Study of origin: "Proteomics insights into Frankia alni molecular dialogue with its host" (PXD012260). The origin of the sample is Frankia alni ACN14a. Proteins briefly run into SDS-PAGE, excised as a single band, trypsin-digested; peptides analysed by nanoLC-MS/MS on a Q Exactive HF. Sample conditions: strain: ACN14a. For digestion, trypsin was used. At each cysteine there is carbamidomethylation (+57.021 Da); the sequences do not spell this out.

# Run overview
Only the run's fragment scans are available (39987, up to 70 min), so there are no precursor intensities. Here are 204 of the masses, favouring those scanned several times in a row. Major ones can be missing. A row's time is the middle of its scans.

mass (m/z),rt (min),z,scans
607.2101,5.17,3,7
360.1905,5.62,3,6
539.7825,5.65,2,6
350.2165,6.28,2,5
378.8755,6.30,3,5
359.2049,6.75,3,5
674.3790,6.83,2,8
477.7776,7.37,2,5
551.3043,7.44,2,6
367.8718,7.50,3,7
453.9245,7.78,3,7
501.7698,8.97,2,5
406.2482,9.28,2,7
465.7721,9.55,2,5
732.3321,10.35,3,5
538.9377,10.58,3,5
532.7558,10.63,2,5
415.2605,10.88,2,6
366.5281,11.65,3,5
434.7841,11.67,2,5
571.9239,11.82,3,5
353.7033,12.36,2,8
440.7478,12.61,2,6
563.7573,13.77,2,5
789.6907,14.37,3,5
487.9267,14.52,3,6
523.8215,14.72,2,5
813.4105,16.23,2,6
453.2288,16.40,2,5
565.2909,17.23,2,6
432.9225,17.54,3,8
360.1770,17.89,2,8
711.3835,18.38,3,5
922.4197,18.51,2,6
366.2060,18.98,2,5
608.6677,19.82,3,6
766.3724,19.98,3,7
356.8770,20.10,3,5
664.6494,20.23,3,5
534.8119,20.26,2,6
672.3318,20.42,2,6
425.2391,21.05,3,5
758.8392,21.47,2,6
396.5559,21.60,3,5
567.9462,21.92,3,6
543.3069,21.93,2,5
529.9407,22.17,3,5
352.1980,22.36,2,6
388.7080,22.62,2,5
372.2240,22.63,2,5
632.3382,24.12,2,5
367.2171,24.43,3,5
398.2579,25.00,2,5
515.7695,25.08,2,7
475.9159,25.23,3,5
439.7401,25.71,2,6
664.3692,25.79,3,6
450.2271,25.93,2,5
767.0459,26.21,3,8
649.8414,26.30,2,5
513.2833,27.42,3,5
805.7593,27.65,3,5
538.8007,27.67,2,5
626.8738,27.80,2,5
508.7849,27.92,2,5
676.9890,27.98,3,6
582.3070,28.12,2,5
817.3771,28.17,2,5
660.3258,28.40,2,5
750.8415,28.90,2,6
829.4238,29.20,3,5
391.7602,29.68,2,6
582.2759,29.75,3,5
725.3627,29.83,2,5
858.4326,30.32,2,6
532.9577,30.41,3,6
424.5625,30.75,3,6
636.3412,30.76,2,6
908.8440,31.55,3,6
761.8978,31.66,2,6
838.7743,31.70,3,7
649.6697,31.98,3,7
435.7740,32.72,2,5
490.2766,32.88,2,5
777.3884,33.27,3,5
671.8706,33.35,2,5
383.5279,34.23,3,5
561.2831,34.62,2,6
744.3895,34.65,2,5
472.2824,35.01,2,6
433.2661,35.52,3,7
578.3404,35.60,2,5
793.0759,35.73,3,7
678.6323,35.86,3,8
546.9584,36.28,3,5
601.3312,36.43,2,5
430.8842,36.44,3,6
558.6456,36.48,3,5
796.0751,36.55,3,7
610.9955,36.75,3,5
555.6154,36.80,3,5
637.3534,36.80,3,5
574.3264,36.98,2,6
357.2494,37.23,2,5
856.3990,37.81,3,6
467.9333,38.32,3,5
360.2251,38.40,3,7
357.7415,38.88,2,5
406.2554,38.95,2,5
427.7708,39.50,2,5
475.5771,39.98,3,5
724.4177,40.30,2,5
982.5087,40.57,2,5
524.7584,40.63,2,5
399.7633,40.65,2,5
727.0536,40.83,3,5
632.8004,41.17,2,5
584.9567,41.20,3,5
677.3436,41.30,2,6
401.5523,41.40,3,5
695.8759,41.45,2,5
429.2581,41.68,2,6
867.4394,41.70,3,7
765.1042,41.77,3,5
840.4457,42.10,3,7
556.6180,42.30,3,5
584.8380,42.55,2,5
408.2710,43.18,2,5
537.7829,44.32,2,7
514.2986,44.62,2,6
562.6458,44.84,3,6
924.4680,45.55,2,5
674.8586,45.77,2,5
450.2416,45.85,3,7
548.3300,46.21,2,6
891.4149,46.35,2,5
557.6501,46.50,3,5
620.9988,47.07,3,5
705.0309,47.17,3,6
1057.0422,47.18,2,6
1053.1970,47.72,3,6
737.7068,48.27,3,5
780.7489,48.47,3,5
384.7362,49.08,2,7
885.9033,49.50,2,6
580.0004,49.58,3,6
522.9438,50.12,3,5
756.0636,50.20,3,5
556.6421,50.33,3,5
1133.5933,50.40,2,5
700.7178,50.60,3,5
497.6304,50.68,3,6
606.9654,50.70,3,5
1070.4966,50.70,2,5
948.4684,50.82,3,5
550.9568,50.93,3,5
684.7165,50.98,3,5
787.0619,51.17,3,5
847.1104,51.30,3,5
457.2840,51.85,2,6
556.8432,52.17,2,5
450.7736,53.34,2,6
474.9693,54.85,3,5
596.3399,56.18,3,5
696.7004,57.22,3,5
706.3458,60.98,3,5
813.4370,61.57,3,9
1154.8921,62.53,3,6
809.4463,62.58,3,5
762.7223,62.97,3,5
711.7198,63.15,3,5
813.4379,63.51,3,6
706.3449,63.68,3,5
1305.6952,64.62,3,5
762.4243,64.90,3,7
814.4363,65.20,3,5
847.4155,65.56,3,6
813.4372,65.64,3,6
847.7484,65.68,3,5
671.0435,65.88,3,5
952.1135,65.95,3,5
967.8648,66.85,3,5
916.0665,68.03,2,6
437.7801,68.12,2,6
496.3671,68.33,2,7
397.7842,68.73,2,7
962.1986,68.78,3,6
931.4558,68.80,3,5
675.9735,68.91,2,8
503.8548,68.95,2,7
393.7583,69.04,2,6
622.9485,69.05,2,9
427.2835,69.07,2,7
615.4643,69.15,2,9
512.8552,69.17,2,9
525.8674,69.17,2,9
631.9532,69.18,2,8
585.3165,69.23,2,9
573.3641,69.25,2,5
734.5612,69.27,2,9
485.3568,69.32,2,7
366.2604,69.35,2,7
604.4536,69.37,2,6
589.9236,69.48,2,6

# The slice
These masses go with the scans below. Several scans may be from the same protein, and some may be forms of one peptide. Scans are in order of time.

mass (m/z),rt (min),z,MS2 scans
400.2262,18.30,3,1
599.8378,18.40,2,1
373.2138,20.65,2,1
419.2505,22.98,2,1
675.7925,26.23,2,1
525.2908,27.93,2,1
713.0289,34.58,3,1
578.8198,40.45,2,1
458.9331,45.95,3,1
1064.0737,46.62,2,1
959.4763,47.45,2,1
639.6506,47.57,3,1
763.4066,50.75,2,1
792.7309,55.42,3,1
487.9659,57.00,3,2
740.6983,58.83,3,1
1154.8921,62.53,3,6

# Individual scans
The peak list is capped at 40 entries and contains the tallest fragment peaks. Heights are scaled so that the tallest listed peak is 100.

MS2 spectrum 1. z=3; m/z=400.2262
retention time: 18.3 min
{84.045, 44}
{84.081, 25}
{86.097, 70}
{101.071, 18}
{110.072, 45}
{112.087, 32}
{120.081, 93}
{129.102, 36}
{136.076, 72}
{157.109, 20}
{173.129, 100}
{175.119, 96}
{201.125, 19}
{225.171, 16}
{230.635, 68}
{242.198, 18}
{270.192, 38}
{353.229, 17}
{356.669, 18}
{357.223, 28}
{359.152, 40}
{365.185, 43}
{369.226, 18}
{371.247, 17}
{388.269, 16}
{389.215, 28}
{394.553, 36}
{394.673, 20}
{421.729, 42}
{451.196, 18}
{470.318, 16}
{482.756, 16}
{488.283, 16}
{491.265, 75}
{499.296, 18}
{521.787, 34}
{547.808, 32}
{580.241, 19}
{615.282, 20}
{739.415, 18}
Fragment ions: y1 +R 175.119, y3^2 +RE 230.635, y6^2 +PGD 365.185, y7^2 +L 421.729, b2 +SL 201.125, b3 +R 357.223, b7 739.415, y1-H2O 157.109, y5-NH3 615.282, y6-NH3^2 356.669, y8-NH3^2 491.265, y9-NH3^2 547.808, a2 173.129, parent-NH3^3 394.553, internal-LR-CO 242.198, internal-LR 270.192, immonium E-H2O 84.045, immonium L/I 86.097, immonium R-NH3 112.087
Likeliest peptide: SLRLPGDRER
Posterior probability: 99%
Protein: CinA-like protein (FRAAL5732, Q0RDV2)

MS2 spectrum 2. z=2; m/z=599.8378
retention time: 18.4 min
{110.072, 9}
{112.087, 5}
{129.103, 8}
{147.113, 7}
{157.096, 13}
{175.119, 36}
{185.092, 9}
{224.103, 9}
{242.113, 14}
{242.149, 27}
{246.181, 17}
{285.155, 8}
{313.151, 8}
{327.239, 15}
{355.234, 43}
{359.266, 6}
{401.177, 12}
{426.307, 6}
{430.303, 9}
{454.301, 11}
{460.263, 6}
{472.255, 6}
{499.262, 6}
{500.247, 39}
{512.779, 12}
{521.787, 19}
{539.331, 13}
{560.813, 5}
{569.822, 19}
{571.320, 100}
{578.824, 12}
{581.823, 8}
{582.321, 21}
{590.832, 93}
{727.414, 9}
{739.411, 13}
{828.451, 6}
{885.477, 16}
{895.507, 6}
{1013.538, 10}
Fragment ions: y1 +R 175.119, y3 +RE 460.263, b7 739.411, b8 +R 895.507, b9^2 +E 512.779, parent-H2O^2 590.832, internal-DRE 401.177, immonium R-NH3 112.087
Likeliest peptide: SLRLPGDRER
Posterior probability: 90%
Protein: CinA-like protein (FRAAL5732, Q0RDV2)

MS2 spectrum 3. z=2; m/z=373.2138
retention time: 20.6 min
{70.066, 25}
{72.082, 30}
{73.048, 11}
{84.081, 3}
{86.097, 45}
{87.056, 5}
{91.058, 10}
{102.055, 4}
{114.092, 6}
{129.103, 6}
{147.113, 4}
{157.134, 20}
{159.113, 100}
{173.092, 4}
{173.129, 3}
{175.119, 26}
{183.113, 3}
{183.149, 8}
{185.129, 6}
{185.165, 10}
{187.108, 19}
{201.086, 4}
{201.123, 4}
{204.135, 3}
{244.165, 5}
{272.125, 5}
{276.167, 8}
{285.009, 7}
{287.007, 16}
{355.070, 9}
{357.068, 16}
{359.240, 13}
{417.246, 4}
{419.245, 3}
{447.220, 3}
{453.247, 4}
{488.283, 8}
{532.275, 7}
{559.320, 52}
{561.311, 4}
Fragment ions: y1 +R 175.119, y3 +AL 359.240, y4 +E 488.283, y5 +A 559.320, b2 +SV 187.108, a2 159.113, internal-AL-CO 157.134, internal-AE-CO 173.092, internal-AL 185.129, internal-AE 201.086, internal-AEA 272.125, immonium V 72.082, immonium L/I 86.097, immonium E 102.055
Likeliest peptide: SVAEALR
Posterior probability: 95%
Protein: Delta-aminolevulinic acid dehydratase (hemB, Q0RS14)

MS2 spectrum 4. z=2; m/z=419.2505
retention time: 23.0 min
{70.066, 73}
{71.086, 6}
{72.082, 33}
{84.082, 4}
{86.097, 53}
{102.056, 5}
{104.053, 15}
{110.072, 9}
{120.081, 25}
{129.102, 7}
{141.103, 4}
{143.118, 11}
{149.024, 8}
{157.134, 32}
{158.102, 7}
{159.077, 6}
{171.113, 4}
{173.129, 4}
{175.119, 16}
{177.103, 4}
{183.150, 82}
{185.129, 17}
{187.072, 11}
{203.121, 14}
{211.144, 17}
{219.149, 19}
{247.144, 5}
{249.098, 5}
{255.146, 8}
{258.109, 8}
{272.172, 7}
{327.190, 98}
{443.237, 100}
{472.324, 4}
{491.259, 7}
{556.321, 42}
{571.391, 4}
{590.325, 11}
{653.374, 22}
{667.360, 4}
Fragment ions: y1 +R 175.119, y2 +P 272.172, y4 +GN 443.237, y5 +I 556.321, y6 +P 653.374, y6^2 327.190, b2 +LA 185.129, y2-NH3 255.146, a2 157.134, internal-IG-CO 143.118, internal-IG 171.113, internal-PI-CO 183.150, internal-PI 211.144, immonium P 70.066, immonium L/I 86.097
Likeliest peptide: LAPIGNPR
Posterior probability: 99%
Protein: CinA-like protein (FRAAL5732, Q0RDV2)

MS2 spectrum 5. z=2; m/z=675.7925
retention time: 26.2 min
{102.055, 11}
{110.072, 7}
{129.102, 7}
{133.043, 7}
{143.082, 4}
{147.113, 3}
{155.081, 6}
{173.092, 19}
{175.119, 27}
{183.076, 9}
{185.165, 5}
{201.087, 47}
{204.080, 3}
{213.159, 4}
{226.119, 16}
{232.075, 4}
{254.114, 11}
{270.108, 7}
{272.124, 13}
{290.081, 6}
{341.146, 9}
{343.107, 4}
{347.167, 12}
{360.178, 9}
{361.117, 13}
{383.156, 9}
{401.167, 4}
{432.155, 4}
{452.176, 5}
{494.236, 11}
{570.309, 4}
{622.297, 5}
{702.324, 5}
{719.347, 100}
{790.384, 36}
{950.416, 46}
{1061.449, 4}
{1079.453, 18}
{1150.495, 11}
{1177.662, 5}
Fragment ions: y1 +R 175.119, y3 +GD 347.167, y4 +F 494.236, y5 +Q 622.297, y6 +P 719.347, y6^2 360.178, y7 +A 790.384, y8 +C 950.416, y9 +E 1079.453, y10 +A 1150.495, b2 +EA 201.087, b3 +A 272.124, b4 +E 401.167, y6-NH3 702.324, b2-H2O 183.076, b3-H2O 254.114, b4-H2O 383.156, a1 102.055, a2 173.092, internal-AA 143.082, internal-CA-CO 204.080, internal-PQ 226.119, internal-CA 232.075, internal-EC 290.081, internal-AEC-H2O 343.107, internal-AEC 361.117, internal-AAEC 432.155, immonium C(cam) 133.043
Likeliest peptide: EAAECAPQFGDR
Posterior probability: 99%
Protein: Delta-aminolevulinic acid dehydratase (hemB, Q0RS14)

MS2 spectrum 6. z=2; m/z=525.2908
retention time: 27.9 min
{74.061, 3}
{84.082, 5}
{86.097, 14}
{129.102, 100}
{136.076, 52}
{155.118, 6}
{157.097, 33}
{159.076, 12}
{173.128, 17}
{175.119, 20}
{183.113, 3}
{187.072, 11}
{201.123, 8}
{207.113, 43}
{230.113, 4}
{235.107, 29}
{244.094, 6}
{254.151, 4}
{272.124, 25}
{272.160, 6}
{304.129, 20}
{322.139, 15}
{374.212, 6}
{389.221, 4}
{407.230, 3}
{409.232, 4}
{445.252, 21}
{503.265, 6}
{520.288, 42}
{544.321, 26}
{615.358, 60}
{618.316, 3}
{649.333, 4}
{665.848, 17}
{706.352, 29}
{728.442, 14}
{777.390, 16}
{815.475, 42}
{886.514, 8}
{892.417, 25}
Fragment ions: y1 +R 175.119, y3 +QA 374.212, y4 +A 445.252, y5 +V 544.321, y6 +A 615.358, y7 +I 728.442, y8 +S 815.475, y9 +A 886.514, b2 +YA 235.107, b3 +S 322.139, b3-H2O 304.129, a2 207.113, internal-AS 159.076, internal-SI-CO 173.128, internal-SI-H2O 183.113, internal-SI 201.123, internal-ASI-H2O 254.151, internal-ASI 272.160, immonium L/I 86.097, immonium Y 136.076
Likeliest peptide: YASIAVAQAR
Posterior probability: 99%
Protein: Delta-aminolevulinic acid dehydratase (hemB, Q0RS14)

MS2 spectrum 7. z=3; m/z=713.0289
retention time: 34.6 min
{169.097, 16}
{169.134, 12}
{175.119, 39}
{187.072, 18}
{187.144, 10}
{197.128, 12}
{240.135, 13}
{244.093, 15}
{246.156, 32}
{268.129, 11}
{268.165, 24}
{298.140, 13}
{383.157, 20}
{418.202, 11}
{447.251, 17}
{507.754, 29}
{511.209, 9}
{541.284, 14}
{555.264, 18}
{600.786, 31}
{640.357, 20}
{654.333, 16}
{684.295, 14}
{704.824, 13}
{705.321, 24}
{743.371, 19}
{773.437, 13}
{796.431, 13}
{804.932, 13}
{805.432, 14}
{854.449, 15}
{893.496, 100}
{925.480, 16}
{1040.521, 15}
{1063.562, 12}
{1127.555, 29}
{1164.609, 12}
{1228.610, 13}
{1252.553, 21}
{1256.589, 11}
Fragment ions: y1 +R 175.119, y4 +QHT 541.284, y5 +V 640.357, y8 +PGV 893.496, y8^2 447.251, y9 +M(+15.99) 1040.521, y10 +S 1127.555, y11 +T 1228.610, y15^2 804.932, b2 +EG 187.072, y10-CH4SO 1063.562, y11-CH4SO 1164.609, b3-H2O 268.129, b4-H2O 383.157, b5-H2O 511.209, internal-PV-CO 169.134, internal-PV 197.128, internal-DQ 244.093, internal-PVA 268.165, y15^2 isotope 805.432
Likeliest peptide: EGVDQPVALTSM(+15.99)PGVVQHTR
Posterior probability: 99%
Protein: Delta-aminolevulinic acid dehydratase (hemB, Q0RS14)

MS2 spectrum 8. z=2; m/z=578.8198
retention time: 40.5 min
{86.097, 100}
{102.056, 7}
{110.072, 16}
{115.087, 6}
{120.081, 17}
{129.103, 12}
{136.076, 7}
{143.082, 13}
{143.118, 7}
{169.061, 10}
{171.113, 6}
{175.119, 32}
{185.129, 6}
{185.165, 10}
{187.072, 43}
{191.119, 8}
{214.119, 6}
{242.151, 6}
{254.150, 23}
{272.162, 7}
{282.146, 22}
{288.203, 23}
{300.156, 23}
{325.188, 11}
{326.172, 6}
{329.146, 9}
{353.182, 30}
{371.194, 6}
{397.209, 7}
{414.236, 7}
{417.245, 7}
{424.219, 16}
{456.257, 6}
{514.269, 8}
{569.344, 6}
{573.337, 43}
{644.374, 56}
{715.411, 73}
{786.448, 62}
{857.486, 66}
Fragment ions: y1 +R 175.119, y2 +L 288.203, y3 +E 417.245, y5 +GV 573.337, y6 +A 644.374, y7 +A 715.411, y8 +A 786.448, y9 +A 857.486, b2 +EG 187.072, b3 +I 300.156, b4 +A 371.194, b2-H2O 169.061, b3-H2O 282.146, b4-H2O 353.182, b5-H2O 424.219, a1 102.056, a3 272.162, internal-AA-CO 115.087, internal-AA 143.082, internal-GI-CO 143.118, internal-GI 171.113, internal-IA 185.129, internal-AAA 214.119, internal-GIA 242.151, immonium L/I 86.097
Likeliest peptide: EGIAAAAGVELR
Posterior probability: 99%
Protein: CinA-like protein (FRAAL5732, Q0RDV2)

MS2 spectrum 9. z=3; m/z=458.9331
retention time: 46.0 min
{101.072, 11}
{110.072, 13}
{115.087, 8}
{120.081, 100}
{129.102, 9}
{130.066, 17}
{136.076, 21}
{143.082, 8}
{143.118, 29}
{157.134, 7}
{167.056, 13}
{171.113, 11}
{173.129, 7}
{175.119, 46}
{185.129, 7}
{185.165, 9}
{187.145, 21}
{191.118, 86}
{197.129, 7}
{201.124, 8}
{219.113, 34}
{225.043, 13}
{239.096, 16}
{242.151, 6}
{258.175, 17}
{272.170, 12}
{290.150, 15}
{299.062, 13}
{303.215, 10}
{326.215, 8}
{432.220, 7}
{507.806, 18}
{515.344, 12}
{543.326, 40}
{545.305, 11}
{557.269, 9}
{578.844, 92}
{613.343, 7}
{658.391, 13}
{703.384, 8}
Fragment ions: y1 +R 175.119, y4 +LAR 515.344, y4^2 258.175, y9^2 507.806, y10^2 +A 543.326, y11^2 +A 578.844, b2 +AF 219.113, b3 +A 290.150, y5-NH3 613.343, a2 191.118, internal-AA-CO 115.087, internal-AA 143.082, internal-AV-CO 143.118, internal-AL-CO 157.134, internal-AV 171.113, internal-VT-CO 173.129, internal-AL 185.129, internal-VT 201.124, internal-AAV 242.151, immonium F 120.081
Likeliest peptide: AFAAVTALDLARR
Posterior probability: 90%
Protein: CinA-like protein (FRAAL5732, Q0RDV2)

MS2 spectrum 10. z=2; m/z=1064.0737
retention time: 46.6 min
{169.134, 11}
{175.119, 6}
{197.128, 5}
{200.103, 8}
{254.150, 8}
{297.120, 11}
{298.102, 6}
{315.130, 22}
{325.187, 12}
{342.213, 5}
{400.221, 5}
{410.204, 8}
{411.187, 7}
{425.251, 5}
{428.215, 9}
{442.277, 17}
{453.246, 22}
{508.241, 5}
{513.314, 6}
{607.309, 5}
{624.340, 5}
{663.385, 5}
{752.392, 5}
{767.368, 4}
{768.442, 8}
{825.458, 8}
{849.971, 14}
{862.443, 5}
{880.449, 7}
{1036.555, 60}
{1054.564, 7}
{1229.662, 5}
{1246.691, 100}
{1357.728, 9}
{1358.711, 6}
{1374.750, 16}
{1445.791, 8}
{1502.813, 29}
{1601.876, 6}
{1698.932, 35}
Fragment ions: y1 +R 175.119, y4 +PGI 442.277, y5 +A 513.314, y8 +PGT 768.442, y9 +G 825.458, y11 +PN 1036.555, y13 +PL 1246.691, y14 +Q 1374.750, y15 +A 1445.791, y16 +G 1502.813, y17 +V 1601.876, y18 +P 1698.932, y18^2 849.971, b2 +QA 200.103, b3 +D 315.130, b4 +L 428.215, b6 +PV 624.340, b8 +GA 752.392, b9 +Q 880.449, b14 1358.711, y4-NH3 425.251, y13-NH3 1229.662, y14-NH3 1357.728, b3-H2O 297.120, b3-NH3 298.102, b4-H2O 410.204, b4-NH3 411.187, b5-NH3 508.241, b6-NH3 607.309, b9-H2O 862.443, a4 400.221, parent-H2O^2 1054.564, internal-PV-CO 169.134, internal-PV 197.128, internal-PVG 254.150, internal-LPN 325.187, internal-PVGAQ 453.246
Likeliest peptide: QADLPVGAQPLPNGPGTAPGIR with an M+1 precursor
Posterior probability: 99%
Protein: CinA-like protein (FRAAL5732, Q0RDV2)

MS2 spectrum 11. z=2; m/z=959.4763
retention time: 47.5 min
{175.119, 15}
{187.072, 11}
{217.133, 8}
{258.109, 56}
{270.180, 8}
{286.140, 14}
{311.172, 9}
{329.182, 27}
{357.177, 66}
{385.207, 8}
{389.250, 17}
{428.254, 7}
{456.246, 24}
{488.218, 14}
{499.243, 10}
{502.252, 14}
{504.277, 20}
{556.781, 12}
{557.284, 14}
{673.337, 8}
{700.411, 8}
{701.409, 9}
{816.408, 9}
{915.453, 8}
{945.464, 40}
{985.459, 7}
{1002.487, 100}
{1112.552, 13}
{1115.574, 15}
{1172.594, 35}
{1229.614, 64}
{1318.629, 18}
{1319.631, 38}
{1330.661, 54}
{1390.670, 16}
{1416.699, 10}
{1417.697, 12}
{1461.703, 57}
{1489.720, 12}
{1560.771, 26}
Fragment ions: y1 +R 175.119, y3 +LT 389.250, y4 +D 504.277, y8 945.464, y9 +G 1002.487, y10 +L 1115.574, y11 +G 1172.594, y12 +G 1229.614, y13 +T 1330.661, y14 +M 1461.703, y15 +V 1560.771, b2 +AD 187.072, b3 +A 258.109, b4 +V 357.177, b5 +V 456.246, y9-NH3 985.459, a4 329.182, a5 428.254, internal-AVV 270.180, internal-DAV 286.140, internal-DAVV 385.207
Likeliest peptide: ADAVVMTGGLGPTQDDLTR with an M+1 precursor
Posterior probability: 99%
Protein: CinA-like protein (FRAAL5732, Q0RDV2)

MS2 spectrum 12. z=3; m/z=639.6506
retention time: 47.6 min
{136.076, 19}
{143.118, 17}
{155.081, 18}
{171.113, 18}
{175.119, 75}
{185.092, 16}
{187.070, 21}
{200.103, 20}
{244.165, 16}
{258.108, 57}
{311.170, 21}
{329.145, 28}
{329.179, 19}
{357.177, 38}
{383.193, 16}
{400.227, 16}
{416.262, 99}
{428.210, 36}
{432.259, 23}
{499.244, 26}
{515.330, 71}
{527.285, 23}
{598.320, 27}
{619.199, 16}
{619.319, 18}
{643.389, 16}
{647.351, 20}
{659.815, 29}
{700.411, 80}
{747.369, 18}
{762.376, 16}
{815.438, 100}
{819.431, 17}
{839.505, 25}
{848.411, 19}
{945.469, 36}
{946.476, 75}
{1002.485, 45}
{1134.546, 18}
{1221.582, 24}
Fragment ions: y1 +R 175.119, y6 747.369, y7 +T 848.411, y8 +P 945.469, y9 +G 1002.485, b2 +AD 187.070, b3 +A 258.108, b4 +V 357.177, a4 329.179
Likeliest peptide: ADAVVMTGGLGPTQDDLTR
Posterior probability: 90%
Protein: CinA-like protein (FRAAL5732, Q0RDV2)
Probable co-eluting peptide: AGAEVVAPSGMMDGQVGAIR/3 at m/z 639.32, with b3 200.103, b4 329.145, y4 416.262, y5 515.330, b6 527.285, b7 598.320, y6 643.389, y7 700.411, y8 815.438, y9 946.476, y11 1134.546

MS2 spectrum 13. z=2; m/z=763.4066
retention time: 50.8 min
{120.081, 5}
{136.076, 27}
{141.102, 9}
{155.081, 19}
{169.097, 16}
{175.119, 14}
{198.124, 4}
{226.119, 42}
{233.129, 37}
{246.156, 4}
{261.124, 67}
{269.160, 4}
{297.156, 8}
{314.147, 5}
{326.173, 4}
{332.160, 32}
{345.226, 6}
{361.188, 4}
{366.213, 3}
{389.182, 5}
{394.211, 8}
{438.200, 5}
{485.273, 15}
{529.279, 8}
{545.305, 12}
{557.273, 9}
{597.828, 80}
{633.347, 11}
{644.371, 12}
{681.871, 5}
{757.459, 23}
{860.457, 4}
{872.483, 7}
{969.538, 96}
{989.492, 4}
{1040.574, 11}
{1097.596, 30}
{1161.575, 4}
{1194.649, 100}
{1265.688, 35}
Fragment ions: y1 +R 175.119, y2 +A 246.156, y3 +V 345.226, y5 +AE 545.305, y6 +V 644.371, y7 +L 757.459, y8 +D 872.483, y9 +P 969.538, y9^2 485.273, y10 +A 1040.574, y11 +G 1097.596, y12 +P 1194.649, y12^2 597.828, y13 +A 1265.688, y13^2 633.347, y14^2 +P 681.871, b2 +YP 261.124, b3 +A 332.160, b6 +PGA 557.273, b3-H2O 314.147, a2 233.129, a6 529.279, internal-PA-CO 141.102, internal-PG 155.081, internal-PA 169.097, internal-APG 226.119, internal-APGA 297.156, internal-PDL 326.173, internal-PAPGA 394.211, internal-PGAPD 438.200, immonium Y 136.076
Likeliest peptide: YPAPGAPDLVAEVAR
Posterior probability: 99%
Protein: Dioxygenase (FRAAL0161, Q0RUA3)

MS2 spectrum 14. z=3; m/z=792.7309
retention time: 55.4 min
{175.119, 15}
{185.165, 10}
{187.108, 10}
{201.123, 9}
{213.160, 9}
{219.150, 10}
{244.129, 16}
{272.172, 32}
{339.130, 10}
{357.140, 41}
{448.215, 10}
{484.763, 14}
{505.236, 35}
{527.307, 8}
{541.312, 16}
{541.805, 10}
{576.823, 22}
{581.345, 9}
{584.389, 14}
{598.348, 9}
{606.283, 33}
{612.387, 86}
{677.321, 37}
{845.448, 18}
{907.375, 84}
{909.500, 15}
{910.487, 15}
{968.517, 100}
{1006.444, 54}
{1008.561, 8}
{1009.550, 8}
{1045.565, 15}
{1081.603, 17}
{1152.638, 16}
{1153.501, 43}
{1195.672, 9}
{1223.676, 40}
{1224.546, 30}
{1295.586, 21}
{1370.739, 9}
Fragment ions: y4 448.215, y5 +G 505.236, y6 +T 606.283, y7 +A 677.321, y9 +DD 907.375, y10 +V 1006.444, y12 +AF 1224.546, y13 +A 1295.586, b6 612.387, b10 968.517, b10^2 484.763, b11 +I 1081.603, b12 +A 1152.638, b12^2 576.823, b13 +A 1223.676, b14 +F 1370.739, a6 584.389, a13 1195.672, internal-PGSD 357.140
Likeliest peptide: RTLAGLPGSDIAAFVDDATGGSRE
Posterior probability: 90%
Protein: CinA-like protein (FRAAL5732, Q0RDV2)

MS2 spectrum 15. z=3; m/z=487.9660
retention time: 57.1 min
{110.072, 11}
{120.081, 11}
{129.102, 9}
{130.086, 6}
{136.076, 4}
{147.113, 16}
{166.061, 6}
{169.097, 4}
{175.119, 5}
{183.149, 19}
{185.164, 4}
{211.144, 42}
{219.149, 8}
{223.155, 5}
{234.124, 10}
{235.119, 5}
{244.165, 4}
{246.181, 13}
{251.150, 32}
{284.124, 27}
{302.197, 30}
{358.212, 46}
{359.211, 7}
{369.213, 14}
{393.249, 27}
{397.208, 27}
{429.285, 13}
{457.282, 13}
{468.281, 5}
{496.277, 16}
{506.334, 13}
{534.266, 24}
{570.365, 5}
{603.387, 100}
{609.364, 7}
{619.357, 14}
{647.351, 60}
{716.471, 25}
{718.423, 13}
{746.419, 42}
Fragment ions: y1 +K 147.113, y2 +V 246.181, y3 +F 393.249, y4 +L 506.334, y5 +P 603.387, y5^2 302.197, y6 +L 716.471, b2 +LH 251.150, b5 +PAD 534.266, b6 +L 647.351, b7 +V 746.419, y1-H2O 129.102, y1-NH3 130.086, a2 223.155, a6 619.357, a7 718.423, internal-PA 169.097, internal-LP-CO 183.149, internal-LP 211.144, internal-HP 235.119, internal-PAD 284.124, internal-PLF 358.212, internal-PADL 397.208, internal-PLFV 457.282, internal-PADLV 496.277, internal-PADLVL 609.364, immonium H 110.072, immonium F 120.081
Likeliest peptide: LHPADLVLPLFVK
Posterior probability: 99%
Protein: Delta-aminolevulinic acid dehydratase (hemB, Q0RS14)

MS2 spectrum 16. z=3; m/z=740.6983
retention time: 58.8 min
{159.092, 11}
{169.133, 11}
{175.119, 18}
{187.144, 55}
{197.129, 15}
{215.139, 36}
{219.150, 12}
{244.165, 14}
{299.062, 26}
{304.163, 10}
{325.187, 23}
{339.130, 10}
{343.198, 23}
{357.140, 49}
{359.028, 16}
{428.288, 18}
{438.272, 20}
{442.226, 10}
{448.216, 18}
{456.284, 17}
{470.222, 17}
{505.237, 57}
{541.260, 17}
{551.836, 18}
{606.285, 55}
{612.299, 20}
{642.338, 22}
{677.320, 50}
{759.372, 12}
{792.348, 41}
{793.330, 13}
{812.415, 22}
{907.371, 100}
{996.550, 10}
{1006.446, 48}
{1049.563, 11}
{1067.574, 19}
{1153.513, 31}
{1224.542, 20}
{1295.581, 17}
Against scan 14, this peptide measures about 156.10 Da lighter. Shared peaks include scan 14's y4, y5, y6, y7, y9, y10, y12 and y13. Shifted by that mass: that scan's b6 to 456.284 (b5 here), b10 to 812.415 (b9 here), b13 to 1067.574 (b12 here).
Fragment ions: y2 +RE 304.163, y4 +GS 448.216, y5 +G 505.237, y6 +T 606.285, y7 +A 677.320, y8 +D 792.348, y9 +D 907.371, y10 +V 1006.446, y11 +F 1153.513, y12 +A 1224.542, y13 +A 1295.581, b2 +TL 215.139, b4 +AG 343.198, b5 +L 456.284, b9 812.415, b12 +IAA 1067.574, b2-H2O 197.129, b4-H2O 325.187, b5-H2O 438.272, b12-H2O 1049.563, a2 187.144, a5 428.288, internal-PGSD 357.140, internal-PGSDI 470.222, internal-PGSDIA 541.260
Likeliest peptide: TLAGLPGSDIAAFVDDATGGSRE
Posterior probability: 99%
Protein: CinA-like protein (FRAAL5732, Q0RDV2)

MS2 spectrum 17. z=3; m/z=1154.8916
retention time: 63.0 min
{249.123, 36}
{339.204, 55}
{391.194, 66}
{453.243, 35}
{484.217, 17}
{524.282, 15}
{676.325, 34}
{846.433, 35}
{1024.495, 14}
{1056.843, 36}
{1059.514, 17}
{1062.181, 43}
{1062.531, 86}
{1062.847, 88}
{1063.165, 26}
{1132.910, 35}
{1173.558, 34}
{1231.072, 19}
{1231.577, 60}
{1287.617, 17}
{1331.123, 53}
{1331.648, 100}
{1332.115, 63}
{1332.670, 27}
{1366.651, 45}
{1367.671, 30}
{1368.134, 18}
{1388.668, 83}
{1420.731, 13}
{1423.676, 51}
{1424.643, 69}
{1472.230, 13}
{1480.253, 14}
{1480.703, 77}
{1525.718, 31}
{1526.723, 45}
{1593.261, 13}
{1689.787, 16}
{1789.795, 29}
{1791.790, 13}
Fragment ions: none
Likeliest peptide: unassigned

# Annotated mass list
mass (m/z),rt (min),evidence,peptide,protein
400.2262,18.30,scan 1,SLRLPGDRER,CinA-like protein (Q0RDV2)
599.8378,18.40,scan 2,SLRLPGDRER,CinA-like protein (Q0RDV2)
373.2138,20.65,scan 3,SVAEALR,hemB
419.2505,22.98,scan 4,LAPIGNPR,CinA-like protein (Q0RDV2)
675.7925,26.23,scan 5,EAAECAPQFGDR,hemB
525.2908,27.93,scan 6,YASIAVAQAR,hemB
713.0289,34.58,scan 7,EGVDQPVALTSM(+15.99)PGVVQHTR,hemB
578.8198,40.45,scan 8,EGIAAAAGVELR,CinA-like protein (Q0RDV2)
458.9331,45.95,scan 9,AFAAVTALDLARR,CinA-like protein (Q0RDV2)
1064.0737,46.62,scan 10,QADLPVGAQPLPNGPGTAPGIR with an M+1 precursor,CinA-like protein (Q0RDV2)
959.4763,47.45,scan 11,ADAVVMTGGLGPTQDDLTR with an M+1 precursor,CinA-like protein (Q0RDV2)
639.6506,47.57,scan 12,ADAVVMTGGLGPTQDDLTR,CinA-like protein (Q0RDV2)
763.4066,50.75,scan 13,YPAPGAPDLVAEVAR,Dioxygenase (Q0RUA3)
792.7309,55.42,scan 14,RTLAGLPGSDIAAFVDDATGGSRE,CinA-like protein (Q0RDV2)
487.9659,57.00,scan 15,LHPADLVLPLFVK,hemB
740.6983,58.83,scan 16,TLAGLPGSDIAAFVDDATGGSRE,CinA-like protein (Q0RDV2)
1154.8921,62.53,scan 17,unknown,-

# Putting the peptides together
- Scans 1, 2, 4, 8, 9, 10, 11, 12, 14 and 16: 8 peptides of CinA-like protein (FRAAL5732, Q0RDV2). These scans cover residues 60-90, 121-142, 208-215, 390-399 and 402-437 of its 437 residues.
- Scans 3, 5, 6, 7 and 15: 5 peptides of Delta-aminolevulinic acid dehydratase (hemB, Q0RS14). These scans cover residues 6-38, 129-138, 188-199 and 209-215 of its 309 residues.